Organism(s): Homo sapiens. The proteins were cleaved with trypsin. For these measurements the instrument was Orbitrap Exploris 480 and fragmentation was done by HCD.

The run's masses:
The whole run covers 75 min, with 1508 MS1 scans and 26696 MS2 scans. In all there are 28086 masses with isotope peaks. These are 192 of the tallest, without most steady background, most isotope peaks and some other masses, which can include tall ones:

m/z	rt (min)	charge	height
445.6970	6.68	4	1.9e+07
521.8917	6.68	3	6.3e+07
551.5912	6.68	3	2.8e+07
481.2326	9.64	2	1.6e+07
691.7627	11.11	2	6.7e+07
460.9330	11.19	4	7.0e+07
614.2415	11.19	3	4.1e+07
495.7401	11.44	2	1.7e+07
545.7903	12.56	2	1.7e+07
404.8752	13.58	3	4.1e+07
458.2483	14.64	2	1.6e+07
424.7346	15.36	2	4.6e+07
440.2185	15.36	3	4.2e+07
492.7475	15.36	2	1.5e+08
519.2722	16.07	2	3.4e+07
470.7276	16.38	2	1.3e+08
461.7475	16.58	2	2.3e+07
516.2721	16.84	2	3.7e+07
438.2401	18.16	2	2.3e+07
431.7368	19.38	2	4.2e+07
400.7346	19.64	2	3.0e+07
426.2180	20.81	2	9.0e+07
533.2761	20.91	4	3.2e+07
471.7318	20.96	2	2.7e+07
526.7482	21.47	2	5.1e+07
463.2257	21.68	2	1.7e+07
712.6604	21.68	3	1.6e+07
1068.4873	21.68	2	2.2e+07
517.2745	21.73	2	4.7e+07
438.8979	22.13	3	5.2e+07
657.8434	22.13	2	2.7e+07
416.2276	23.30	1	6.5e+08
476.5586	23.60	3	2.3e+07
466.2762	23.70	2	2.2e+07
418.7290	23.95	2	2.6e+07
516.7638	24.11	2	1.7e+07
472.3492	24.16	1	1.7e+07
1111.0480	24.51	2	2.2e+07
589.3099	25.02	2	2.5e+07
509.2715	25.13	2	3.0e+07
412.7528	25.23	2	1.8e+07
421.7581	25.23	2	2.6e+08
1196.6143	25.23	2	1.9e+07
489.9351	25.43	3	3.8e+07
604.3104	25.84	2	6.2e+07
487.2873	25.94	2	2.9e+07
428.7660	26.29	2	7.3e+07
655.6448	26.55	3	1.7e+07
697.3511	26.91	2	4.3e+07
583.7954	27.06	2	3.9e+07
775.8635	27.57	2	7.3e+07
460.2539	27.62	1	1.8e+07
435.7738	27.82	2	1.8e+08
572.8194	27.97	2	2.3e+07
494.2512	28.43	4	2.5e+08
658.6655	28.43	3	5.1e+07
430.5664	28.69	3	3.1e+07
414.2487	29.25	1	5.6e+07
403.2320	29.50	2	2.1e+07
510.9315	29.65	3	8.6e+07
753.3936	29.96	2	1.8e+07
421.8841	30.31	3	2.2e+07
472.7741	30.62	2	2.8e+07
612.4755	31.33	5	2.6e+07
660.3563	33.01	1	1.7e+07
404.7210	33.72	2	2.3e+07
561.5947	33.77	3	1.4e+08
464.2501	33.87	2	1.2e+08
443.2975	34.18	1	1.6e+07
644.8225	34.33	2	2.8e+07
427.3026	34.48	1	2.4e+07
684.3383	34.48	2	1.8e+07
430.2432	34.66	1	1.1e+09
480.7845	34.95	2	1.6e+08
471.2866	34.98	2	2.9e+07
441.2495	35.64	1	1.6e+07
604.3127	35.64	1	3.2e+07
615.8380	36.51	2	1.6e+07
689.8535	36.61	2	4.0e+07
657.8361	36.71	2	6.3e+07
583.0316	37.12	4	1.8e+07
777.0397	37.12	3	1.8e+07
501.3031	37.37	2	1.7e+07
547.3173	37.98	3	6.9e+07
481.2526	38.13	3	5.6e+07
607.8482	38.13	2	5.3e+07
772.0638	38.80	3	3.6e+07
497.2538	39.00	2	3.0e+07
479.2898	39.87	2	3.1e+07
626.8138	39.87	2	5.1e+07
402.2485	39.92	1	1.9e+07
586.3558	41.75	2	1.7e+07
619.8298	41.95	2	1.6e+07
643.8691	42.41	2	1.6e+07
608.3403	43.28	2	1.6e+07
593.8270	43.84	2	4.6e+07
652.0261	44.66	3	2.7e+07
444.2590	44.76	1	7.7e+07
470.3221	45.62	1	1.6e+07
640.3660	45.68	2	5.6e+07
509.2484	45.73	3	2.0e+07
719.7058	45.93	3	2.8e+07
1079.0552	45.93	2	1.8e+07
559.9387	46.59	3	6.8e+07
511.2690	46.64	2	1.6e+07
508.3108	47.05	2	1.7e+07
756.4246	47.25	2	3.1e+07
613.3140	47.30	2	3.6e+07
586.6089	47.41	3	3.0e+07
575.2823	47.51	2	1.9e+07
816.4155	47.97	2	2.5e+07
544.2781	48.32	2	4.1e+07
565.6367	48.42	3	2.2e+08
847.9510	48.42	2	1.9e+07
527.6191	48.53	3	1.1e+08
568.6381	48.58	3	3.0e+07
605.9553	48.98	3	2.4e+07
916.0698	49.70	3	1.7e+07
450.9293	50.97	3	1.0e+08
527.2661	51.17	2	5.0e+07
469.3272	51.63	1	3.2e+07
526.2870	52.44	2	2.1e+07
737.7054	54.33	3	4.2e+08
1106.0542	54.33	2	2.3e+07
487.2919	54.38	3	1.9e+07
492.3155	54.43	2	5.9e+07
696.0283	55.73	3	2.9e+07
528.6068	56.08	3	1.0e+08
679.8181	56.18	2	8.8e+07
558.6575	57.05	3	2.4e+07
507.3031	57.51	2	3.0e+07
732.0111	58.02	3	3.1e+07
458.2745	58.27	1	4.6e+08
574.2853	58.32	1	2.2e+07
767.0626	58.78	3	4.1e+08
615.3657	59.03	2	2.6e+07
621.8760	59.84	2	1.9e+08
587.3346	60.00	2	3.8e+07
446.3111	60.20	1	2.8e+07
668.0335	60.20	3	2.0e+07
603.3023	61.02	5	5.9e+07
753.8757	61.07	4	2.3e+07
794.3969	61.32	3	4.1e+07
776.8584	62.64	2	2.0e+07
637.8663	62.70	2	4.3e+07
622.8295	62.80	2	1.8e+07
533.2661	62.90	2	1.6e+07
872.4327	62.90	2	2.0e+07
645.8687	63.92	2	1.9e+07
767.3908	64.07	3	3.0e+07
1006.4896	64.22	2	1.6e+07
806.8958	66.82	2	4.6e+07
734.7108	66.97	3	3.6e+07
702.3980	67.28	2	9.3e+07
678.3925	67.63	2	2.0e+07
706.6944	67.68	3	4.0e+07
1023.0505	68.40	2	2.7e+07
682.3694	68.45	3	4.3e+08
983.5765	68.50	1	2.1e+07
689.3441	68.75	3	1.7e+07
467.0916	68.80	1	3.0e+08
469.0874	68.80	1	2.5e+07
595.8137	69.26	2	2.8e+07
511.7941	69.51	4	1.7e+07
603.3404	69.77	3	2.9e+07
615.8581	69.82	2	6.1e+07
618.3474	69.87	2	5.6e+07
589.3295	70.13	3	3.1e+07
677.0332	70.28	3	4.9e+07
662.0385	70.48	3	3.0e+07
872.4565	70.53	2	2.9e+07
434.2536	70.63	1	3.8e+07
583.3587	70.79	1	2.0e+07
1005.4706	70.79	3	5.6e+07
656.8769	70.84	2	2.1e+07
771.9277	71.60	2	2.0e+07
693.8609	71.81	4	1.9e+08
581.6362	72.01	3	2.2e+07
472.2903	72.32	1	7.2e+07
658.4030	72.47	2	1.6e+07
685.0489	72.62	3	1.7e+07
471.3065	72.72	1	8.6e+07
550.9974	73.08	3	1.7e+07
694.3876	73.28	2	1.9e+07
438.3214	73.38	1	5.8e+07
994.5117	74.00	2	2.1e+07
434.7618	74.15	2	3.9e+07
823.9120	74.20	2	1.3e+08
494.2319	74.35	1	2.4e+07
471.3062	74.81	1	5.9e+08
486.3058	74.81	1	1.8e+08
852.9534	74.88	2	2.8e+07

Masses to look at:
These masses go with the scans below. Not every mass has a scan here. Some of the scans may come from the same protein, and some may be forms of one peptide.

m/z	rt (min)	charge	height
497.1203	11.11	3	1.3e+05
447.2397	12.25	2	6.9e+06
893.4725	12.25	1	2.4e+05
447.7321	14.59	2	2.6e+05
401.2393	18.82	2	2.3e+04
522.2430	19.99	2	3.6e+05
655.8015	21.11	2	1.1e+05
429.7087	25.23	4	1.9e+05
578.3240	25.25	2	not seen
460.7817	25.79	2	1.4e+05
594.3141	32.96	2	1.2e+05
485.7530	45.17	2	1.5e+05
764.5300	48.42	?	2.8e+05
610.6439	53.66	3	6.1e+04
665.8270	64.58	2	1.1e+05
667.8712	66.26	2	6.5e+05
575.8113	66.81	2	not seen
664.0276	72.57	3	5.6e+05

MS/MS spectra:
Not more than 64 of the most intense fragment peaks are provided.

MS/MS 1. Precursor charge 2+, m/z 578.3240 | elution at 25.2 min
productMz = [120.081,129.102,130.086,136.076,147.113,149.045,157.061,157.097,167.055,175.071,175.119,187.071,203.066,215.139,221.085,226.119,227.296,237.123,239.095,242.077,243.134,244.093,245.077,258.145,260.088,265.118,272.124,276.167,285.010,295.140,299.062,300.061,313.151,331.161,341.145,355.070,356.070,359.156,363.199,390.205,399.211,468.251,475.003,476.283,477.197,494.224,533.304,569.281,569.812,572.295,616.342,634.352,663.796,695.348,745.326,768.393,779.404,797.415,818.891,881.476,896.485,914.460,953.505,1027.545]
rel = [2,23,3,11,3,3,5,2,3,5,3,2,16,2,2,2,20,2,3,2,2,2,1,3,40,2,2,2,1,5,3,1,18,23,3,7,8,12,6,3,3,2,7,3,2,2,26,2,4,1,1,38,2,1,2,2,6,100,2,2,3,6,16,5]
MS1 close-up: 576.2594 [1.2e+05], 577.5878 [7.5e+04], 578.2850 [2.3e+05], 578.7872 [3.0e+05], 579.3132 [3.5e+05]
Possible sequences:
#1 KLESFYIQK - 90%
Annotated peaks: 120.081 (imm F), 129.102 (y1-H2O), 130.086 (y1-NH3), 136.076 (imm Y), 147.113 (y1), 258.145 (y2-NH3), 533.304 (y4-H2O), 569.812 (p-NH3++), 768.393 (b6), 881.476 (b7), 914.460 (y7), 1027.545 (y8)

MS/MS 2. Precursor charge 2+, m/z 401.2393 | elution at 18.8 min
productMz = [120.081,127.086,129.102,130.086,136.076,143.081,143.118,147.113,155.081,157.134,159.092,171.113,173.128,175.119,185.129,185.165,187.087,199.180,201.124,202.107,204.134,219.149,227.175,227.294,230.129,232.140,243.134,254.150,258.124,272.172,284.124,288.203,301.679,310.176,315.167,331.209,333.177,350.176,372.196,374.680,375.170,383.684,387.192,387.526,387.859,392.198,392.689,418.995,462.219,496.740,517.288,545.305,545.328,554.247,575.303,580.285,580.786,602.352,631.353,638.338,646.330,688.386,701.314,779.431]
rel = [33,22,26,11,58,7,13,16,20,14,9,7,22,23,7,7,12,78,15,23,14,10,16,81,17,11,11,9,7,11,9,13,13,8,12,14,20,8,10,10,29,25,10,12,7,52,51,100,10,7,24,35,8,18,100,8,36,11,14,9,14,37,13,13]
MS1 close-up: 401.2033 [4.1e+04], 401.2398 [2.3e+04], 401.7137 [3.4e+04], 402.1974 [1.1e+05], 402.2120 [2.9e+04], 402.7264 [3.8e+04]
Possible sequences:
#1 IILEEGK - 98%
Annotated peaks: 129.102 (y1-H2O), 130.086 (y1-NH3), 147.113 (y1), 199.180 (a2), 204.134 (y2), 227.175 (b2), 315.167 (y3-H2O), 333.177 (y3), 462.219 (y4), 575.303 (y5), 688.386 (y6)

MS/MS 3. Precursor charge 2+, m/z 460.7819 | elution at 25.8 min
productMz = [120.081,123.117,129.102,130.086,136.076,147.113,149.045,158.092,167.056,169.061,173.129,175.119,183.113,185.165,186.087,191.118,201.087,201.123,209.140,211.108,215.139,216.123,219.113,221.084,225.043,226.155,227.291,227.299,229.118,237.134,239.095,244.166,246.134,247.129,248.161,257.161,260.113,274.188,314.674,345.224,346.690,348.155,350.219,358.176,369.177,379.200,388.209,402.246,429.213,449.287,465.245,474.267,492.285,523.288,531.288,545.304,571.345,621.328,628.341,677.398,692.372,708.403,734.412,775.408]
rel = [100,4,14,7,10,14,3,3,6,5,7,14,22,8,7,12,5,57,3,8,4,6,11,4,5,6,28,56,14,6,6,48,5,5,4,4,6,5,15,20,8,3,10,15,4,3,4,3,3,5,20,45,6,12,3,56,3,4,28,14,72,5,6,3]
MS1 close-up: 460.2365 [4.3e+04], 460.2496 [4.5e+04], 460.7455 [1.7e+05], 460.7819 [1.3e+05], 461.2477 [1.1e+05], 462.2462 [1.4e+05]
Possible sequences:
#1 IVHVIDPK - 70%
Annotated peaks: 129.102 (y1-H2O), 130.086 (y1-NH3), 147.113 (y1), 185.165 (a2), 226.155 (y2-H2O), 244.166 (y2), 350.219 (b3), 449.287 (b4), 571.345 (y5), 677.398 (b6), 708.403 (y6)

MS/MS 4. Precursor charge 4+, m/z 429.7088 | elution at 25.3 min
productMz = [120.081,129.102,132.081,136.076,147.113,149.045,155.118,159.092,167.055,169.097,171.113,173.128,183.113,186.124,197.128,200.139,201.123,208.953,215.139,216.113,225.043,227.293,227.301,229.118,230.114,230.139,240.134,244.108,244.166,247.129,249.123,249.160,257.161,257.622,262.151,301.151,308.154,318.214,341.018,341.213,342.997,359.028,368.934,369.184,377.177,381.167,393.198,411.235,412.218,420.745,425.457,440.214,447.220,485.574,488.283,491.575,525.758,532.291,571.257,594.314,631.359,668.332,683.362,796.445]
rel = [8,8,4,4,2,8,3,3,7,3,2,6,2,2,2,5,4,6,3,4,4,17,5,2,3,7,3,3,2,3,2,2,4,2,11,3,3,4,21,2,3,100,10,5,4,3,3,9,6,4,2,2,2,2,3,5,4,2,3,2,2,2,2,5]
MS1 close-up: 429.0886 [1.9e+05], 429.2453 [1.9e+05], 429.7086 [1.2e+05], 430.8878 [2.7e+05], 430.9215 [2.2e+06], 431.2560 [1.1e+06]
Possible sequences:
#1 GWHWVGAHTLGHN[Deamidated]SR - 90%
Annotated peaks: 159.092 (imm W), 216.113 (a2), 244.108 (b2), 257.622 (y4++), 262.151 (y2), 308.154 (y8+++), 368.934 (y13++++), 369.184 (y13++++ isotope), 377.177 (y3), 381.167 (b3), 393.198 (y7++), 425.457 (p-NH3++++), 447.220 (b12+++), 491.575 (y13+++), 525.758 (y10++), 571.257 (y5), 668.332 (y12++)

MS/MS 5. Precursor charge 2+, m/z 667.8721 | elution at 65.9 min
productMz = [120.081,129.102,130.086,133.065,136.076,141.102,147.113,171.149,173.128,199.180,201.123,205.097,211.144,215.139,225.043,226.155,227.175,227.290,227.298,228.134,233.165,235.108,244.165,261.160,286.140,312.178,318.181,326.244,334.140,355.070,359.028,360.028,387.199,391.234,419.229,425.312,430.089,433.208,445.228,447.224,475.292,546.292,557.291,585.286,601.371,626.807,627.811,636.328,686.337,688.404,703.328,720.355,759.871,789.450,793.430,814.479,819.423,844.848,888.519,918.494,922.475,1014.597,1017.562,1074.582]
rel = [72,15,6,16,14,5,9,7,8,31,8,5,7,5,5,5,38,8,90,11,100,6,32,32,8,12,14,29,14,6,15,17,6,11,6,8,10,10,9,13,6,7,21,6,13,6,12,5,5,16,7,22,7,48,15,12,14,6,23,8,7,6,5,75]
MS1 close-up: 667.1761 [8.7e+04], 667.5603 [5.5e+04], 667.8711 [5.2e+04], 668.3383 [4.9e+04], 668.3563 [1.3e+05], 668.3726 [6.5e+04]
Possible sequences:
#1 LFGEVTSPLFPK - 99%
Annotated peaks: 120.081 (imm F), 129.102 (y1-H2O), 130.086 (y1-NH3), 147.113 (y1), 173.128 (int VT-CO), 201.123 (int VT), 205.097 (int FG), 211.144 (int PL), 226.155 (y2-H2O), 233.165 (a2), 244.165 (y2), 261.160 (b2), 286.140 (int GEV), 318.181 (b3), 334.140 (int FGE), 391.234 (y3), 419.229 (a4), 433.208 (int FGEV), 447.224 (b4), 546.292 (b5), 601.371 (y5), 688.404 (y6), 789.450 (y7), 888.519 (y8), 1017.562 (y9), 1074.582 (y10)

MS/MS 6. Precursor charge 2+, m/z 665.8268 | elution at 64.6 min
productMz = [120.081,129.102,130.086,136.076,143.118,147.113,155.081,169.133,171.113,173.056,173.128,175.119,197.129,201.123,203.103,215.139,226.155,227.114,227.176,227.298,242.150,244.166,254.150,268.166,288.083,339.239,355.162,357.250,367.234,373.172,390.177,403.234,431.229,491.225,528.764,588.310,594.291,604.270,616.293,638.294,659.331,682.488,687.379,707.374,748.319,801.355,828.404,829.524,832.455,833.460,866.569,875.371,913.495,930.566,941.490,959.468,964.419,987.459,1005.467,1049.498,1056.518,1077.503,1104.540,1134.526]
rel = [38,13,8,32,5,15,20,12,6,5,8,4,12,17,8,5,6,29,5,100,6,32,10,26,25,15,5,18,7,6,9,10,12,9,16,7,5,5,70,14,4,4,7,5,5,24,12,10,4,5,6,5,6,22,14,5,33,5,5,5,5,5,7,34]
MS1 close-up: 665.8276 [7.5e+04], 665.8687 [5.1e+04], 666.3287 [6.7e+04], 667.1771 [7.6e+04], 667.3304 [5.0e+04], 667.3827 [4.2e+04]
Possible sequences:
#1 VPGLYYFTYHA - 99%
Annotated peaks: 120.081 (imm F), 136.076 (imm Y), 143.118 (int GL-CO), 155.081 (int PG), 169.133 (a2), 171.113 (int GL), 197.129 (b2), 226.155 (a3), 227.114 (y2), 254.150 (b3), 268.166 (int PGL), 339.239 (a4), 367.234 (b4), 390.177 (y3), 431.229 (int PGLY), 491.225 (y4), 594.291 (int PGLYY), 616.293 (y10++), 638.294 (y5), 801.355 (y6), 964.419 (y7), 1077.503 (y8), 1104.540 (b9), 1134.526 (y9)

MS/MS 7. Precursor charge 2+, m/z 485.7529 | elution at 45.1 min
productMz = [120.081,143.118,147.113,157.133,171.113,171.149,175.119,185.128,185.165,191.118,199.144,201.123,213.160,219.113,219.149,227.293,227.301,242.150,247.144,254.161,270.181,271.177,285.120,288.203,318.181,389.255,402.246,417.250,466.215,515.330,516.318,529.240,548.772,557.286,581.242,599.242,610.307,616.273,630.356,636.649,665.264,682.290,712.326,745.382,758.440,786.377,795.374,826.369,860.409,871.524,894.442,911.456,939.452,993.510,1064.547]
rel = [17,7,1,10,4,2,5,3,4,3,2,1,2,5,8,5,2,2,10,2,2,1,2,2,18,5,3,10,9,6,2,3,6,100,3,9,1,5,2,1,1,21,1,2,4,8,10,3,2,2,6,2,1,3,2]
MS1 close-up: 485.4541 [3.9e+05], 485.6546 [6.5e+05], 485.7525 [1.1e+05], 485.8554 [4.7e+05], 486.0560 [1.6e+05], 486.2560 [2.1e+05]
Possible sequences:
#1 ALGISPFHE - 75%
Annotated peaks: 120.081 (imm F), 157.133 (a2), 185.128 (b2), 242.150 (b3), 285.120 (y2), 529.240 (y4), 616.273 (y5), 786.377 (y7)

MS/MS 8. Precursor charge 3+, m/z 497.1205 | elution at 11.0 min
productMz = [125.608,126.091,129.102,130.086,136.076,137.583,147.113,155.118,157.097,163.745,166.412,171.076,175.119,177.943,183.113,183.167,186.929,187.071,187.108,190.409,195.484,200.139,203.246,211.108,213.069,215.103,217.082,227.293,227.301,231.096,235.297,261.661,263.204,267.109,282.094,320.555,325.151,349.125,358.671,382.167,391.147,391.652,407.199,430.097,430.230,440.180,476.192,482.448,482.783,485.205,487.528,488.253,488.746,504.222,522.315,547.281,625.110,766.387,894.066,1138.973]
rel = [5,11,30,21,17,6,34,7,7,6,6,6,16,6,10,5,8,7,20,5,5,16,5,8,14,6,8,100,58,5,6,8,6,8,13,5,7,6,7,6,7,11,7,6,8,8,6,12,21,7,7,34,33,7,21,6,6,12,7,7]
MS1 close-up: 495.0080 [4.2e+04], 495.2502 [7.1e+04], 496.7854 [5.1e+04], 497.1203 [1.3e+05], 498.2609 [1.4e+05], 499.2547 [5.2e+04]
Possible sequences: no reliable match

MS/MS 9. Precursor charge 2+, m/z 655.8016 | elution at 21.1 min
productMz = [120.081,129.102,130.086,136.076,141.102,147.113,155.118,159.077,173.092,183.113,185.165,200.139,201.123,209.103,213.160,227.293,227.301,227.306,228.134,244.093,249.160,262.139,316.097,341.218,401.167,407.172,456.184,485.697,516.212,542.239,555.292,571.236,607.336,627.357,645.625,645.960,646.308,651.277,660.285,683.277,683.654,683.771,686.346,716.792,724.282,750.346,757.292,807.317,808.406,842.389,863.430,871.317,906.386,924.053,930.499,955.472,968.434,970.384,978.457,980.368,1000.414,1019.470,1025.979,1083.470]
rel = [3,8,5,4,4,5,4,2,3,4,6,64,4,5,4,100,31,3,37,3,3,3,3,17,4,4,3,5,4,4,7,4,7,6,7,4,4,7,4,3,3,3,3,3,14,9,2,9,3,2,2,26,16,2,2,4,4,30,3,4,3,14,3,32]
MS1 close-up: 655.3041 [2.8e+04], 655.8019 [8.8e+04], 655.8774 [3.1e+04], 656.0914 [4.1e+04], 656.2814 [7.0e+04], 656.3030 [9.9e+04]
Possible sequences:
#1 NIIVM[Oxidation]GEM[Oxidation]EDK - 99%
Annotated peaks: 129.102 (y1-H2O), 130.086 (y1-NH3), 147.113 (y1), 185.165 (int IV-CO), 200.139 (a2), 213.160 (int IV), 228.134 (b2), 262.139 (y2), 341.218 (b3), 485.697 (y8++), 542.239 (y9++), 660.285 (y6-CH4SO), 724.282 (y6), 807.317 (y7-CH4SO), 871.317 (y7), 906.386 (y8-CH4SO), 970.384 (y8), 1019.470 (y9-CH4SO), 1083.470 (y9)

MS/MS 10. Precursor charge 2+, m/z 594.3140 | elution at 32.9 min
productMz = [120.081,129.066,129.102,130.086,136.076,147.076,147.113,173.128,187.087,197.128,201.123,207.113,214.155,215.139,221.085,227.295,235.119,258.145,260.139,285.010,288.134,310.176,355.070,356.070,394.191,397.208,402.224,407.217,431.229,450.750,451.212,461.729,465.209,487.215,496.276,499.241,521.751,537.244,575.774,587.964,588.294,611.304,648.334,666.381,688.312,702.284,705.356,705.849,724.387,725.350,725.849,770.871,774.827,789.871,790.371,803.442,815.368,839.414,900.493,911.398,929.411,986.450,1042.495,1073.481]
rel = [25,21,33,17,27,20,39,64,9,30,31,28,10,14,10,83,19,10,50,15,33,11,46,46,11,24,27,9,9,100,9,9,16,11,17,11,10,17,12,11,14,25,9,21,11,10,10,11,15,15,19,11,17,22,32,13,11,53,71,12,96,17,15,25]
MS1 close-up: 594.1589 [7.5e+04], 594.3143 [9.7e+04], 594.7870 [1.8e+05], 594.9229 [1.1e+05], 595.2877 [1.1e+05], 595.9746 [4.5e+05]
Possible sequences:
#1 TWPHFTATVK - 70%
Annotated peaks: 120.081 (imm F), 129.102 (y1-H2O), 130.086 (y1-NH3), 147.113 (y1), 260.139 (a2), 288.134 (b2), 402.224 (y7++), 450.750 (y8++), 666.381 (y6), 803.442 (y7), 900.493 (y8)

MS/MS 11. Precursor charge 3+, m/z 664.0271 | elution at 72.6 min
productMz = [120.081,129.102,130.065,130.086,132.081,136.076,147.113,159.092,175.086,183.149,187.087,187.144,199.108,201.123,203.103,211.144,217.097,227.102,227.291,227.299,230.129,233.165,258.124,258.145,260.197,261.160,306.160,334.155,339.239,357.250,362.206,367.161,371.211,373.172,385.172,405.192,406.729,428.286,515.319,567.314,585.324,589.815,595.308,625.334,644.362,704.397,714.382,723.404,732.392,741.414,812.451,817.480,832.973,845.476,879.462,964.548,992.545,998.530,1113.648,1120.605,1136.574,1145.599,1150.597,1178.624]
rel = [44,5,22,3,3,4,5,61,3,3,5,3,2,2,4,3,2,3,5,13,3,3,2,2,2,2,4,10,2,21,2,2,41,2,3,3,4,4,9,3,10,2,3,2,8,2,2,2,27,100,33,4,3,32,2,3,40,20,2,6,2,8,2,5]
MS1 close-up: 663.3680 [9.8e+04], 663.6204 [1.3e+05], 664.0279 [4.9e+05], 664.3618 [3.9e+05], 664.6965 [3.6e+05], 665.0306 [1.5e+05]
Possible sequences:
#1 KEDLVFIFWAPESAPLK - 99%
Annotated peaks: 120.081 (imm F), 129.102 (y1-H2O), 130.086 (y1-NH3), 147.113 (y1), 159.092 (imm W), 183.149 (int PL-CO), 187.087 (b3++), 199.108 (int PE-CO), 211.144 (int PL), 227.102 (int PE), 230.129 (int WA-CO), 233.165 (int FI-CO), 258.124 (int WA), 258.145 (b2), 260.197 (y2), 261.160 (int FI), 306.160 (int FW-CO), 334.155 (int FW), 339.239 (y3-H2O), 357.250 (y3), 362.206 (y7-H2O++), 371.211 (y7++), 373.172 (b3), 385.172 (int APES), 405.192 (int FWA), 406.729 (y8++), 428.286 (y4), 515.319 (y5), 567.314 (b5-H2O), 585.324 (b5), 589.815 (b9++), 595.308 (int PESAPL), 625.334 (b10++), 644.362 (y6), 704.397 (a6), 714.382 (b6-H2O), 723.404 (y7-H2O), 732.392 (b6), 741.414 (y7), 812.451 (y8), 817.480 (a7), 845.476 (b7), 964.548 (a8), 992.545 (b8), 998.530 (y9), 1145.599 (y10), 1178.624 (b9)

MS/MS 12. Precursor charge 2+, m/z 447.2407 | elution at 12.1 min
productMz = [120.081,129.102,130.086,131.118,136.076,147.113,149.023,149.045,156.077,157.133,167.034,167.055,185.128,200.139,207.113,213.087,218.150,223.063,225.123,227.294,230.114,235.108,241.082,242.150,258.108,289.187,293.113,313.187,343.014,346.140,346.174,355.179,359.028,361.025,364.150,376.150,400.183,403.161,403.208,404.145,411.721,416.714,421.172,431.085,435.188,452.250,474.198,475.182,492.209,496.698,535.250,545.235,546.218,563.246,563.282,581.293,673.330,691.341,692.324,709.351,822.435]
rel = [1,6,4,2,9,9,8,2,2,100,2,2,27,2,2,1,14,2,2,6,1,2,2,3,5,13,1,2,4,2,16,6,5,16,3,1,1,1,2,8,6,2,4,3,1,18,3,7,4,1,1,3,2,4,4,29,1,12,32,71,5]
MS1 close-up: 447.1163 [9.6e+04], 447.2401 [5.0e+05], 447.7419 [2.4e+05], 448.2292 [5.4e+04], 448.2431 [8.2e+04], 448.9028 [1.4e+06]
Possible sequences:
#1 ALQEYAAK - 99%
Annotated peaks: 129.102 (y1-H2O), 130.086 (y1-NH3), 136.076 (imm Y), 147.113 (y1), 157.133 (a2), 185.128 (b2), 200.139 (y2-H2O), 207.113 (int YA-CO), 218.150 (y2), 230.114 (int QE-CO), 235.108 (int YA), 242.150 (int LQ), 258.108 (int QE), 289.187 (y3), 293.113 (int EY), 313.187 (b3), 346.140 (int EYA-H2O), 346.174 (y6-H2O++), 355.179 (y6++), 364.150 (int EYA), 403.161 (int QEY-H2O), 403.208 (y7-NH3++), 411.721 (y7++), 421.172 (int QEY), 435.188 (int EYAA), 452.250 (y4), 492.209 (int QEYA), 563.282 (y5-H2O), 581.293 (y5), 691.341 (y6-H2O), 692.324 (y6-NH3), 709.351 (y6), 822.435 (y7)

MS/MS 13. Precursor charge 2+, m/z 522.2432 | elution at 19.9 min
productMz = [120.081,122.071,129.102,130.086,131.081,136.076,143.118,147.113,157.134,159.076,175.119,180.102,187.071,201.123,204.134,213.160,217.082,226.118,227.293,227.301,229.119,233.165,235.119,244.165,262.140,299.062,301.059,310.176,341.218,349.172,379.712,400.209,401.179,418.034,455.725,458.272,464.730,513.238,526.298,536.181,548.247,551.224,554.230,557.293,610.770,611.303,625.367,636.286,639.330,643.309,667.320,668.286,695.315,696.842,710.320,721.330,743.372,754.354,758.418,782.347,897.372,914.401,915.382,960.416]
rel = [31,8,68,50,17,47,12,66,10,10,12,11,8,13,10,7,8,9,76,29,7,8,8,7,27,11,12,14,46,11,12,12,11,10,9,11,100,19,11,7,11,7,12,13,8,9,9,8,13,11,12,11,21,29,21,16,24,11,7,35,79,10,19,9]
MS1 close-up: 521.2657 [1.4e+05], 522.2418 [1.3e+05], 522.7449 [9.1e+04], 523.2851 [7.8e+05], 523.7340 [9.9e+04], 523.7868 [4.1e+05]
Possible sequences:
#1 DERFFSDK - 99%
Annotated peaks: 120.081 (imm F), 129.102 (y1-H2O), 130.086 (y1-NH3), 147.113 (y1), 217.082 (a2), 262.140 (y2), 349.172 (y3), 400.209 (y6++), 401.179 (b3), 455.725 (y7-H2O++), 464.730 (y7++), 513.238 (p-H2O++), 548.247 (b4), 643.309 (y5), 667.320 (a5), 695.315 (b5), 754.354 (a6), 782.347 (b6), 897.372 (b7)

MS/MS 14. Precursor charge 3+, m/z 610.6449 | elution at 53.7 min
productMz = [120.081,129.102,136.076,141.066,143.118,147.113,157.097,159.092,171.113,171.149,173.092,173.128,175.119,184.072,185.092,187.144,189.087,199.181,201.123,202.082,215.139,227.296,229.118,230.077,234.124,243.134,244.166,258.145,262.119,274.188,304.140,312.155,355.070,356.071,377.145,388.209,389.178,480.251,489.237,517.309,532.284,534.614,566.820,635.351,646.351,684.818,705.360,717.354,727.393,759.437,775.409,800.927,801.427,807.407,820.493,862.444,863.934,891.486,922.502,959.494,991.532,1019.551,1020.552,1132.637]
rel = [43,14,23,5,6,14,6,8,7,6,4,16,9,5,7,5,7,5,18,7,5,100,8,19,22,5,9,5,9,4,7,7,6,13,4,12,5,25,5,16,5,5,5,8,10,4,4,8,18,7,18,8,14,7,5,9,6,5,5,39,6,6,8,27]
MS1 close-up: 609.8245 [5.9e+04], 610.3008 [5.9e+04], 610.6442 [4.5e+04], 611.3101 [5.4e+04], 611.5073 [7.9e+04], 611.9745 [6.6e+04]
Possible sequences:
#1 NDFPSHPLYLEGALTR - 99%
Annotated peaks: 120.081 (imm F), 136.076 (imm Y), 175.119 (y1), 202.082 (a2), 230.077 (b2), 377.145 (b3), 517.309 (y5), 532.284 (int PSHPL), 566.820 (y10++), 635.351 (y11++), 646.351 (y6), 727.393 (y13++), 759.437 (y7), 800.927 (y14++), 801.427 (y14++ isotope), 922.502 (y8), 1132.637 (y10)

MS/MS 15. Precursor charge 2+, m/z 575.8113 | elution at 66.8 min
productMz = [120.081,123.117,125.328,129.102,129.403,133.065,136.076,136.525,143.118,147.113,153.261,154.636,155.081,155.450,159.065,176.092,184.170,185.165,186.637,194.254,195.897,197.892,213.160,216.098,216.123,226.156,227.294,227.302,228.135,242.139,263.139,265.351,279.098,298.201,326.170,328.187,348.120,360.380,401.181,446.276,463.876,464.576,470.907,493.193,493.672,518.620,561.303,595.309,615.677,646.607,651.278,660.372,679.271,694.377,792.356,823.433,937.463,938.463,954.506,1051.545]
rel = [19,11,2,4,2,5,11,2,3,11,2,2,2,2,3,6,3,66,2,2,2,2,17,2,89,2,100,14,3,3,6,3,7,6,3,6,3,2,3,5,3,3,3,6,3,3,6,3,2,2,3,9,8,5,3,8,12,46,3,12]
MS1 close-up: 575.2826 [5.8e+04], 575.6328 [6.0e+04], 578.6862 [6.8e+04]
Possible sequences:
#1 VLN[Deamidated]YVDWIK - 99%
Annotated peaks: 129.102 (y1-H2O), 136.076 (imm Y), 147.113 (y1), 185.165 (a2), 213.160 (b2), 328.187 (b3), 401.181 (int VDW), 446.276 (y3), 493.193 (int N[Deamidated]YVD), 561.303 (y4), 660.372 (y5), 823.433 (y6), 938.463 (y7), 1051.545 (y8)

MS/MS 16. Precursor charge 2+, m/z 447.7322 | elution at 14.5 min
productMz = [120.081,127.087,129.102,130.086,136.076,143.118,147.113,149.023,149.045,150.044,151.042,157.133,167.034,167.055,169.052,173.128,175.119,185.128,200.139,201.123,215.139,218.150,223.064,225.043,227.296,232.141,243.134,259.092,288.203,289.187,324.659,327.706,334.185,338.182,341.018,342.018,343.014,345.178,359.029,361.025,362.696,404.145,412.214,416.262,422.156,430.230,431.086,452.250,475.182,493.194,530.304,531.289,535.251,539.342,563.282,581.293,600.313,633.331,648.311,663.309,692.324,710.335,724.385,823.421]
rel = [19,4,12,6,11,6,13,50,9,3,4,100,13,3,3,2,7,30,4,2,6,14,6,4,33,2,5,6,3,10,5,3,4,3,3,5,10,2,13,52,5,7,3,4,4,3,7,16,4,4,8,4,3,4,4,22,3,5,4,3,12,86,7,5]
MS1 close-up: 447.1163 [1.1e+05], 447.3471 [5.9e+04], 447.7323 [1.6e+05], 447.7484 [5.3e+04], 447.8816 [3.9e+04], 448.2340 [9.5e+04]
Against scan 12, this peptide measures about 0.98 Da heavier. Shared peaks include that scan's b2, y1, y2, y3, y4 and y5. Moved by the same mass, divided by the ion's charge: that scan's y6 to 710.335, y7 to 823.421, y7++ to 412.214.
Possible sequences:
#1 ALQ[Deamidated]EYAAK - 99%
Annotated peaks: 129.102 (y1-H2O), 130.086 (y1-NH3), 136.076 (imm Y), 147.113 (y1), 157.133 (a2), 185.128 (b2), 200.139 (y2-H2O), 201.123 (y2-NH3), 215.139 (int LQ[Deamidated]-CO), 218.150 (y2), 243.134 (int LQ[Deamidated]), 259.092 (int Q[Deamidated]E), 289.187 (y3), 404.145 (int Q[Deamidated]EY-H2O), 412.214 (y7++), 422.156 (int Q[Deamidated]EY), 452.250 (y4), 493.194 (int Q[Deamidated]EYA), 563.282 (y5-H2O), 581.293 (y5), 692.324 (y6-H2O), 710.335 (y6), 823.421 (y7)

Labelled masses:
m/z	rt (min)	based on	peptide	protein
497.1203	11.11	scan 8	unknown	-
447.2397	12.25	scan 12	ALQEYAAK	C6
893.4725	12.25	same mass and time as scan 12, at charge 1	ALQEYAAK	C6
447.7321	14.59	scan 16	ALQ[Deamidated]EYAAK	C6
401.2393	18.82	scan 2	IILEEGK	CFL1
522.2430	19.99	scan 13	DERFFSDK	CSN3 of Bos taurus, a contaminant
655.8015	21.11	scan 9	NIIVM[Oxidation]GEM[Oxidation]EDK	CEMIP
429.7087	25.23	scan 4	GWHWVGAHTLGHN[Deamidated]SR	PGLYRP2
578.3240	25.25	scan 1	KLESFYIQK	HEXB
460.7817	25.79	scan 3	IVHVIDPK (uncertain)	CEMIP, if the peptide is right
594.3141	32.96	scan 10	TWPHFTATVK (uncertain)	PGLYRP2, if the peptide is right
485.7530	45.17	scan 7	ALGISPFHE (uncertain)	TTR, if the peptide is right
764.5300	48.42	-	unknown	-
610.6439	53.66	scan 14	NDFPSHPLYLEGALTR	CEMIP
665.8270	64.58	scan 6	VPGLYYFTYHA	C1QB
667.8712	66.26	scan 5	LFGEVTSPLFPK	C1R
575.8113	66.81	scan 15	VLN[Deamidated]YVDWIK	C1R
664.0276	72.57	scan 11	KEDLVFIFWAPESAPLK	CFL1 (or a close relative)

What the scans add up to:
- Scans 2 and 11: 2 peptides of Cofilin-1 (CFL1, P23528). These scans cover residues 47-53 and 96-112 of its 166 residues. 1 of the peptides could also come from a close relative.
- Scans 5 and 15: 2 peptides of Complement C1r subcomponent (C1R, P00736). These scans cover residues 25-36 and 690-698 of its 705 residues.
- Scans 9 and 14: 2 peptides of Cell migration-inducing and hyaluronan-binding protein (CEMIP, Q8WUJ3). These scans cover residues 497-507 and 1021-1036 of its 1361 residues. Scan 3 may belong here too.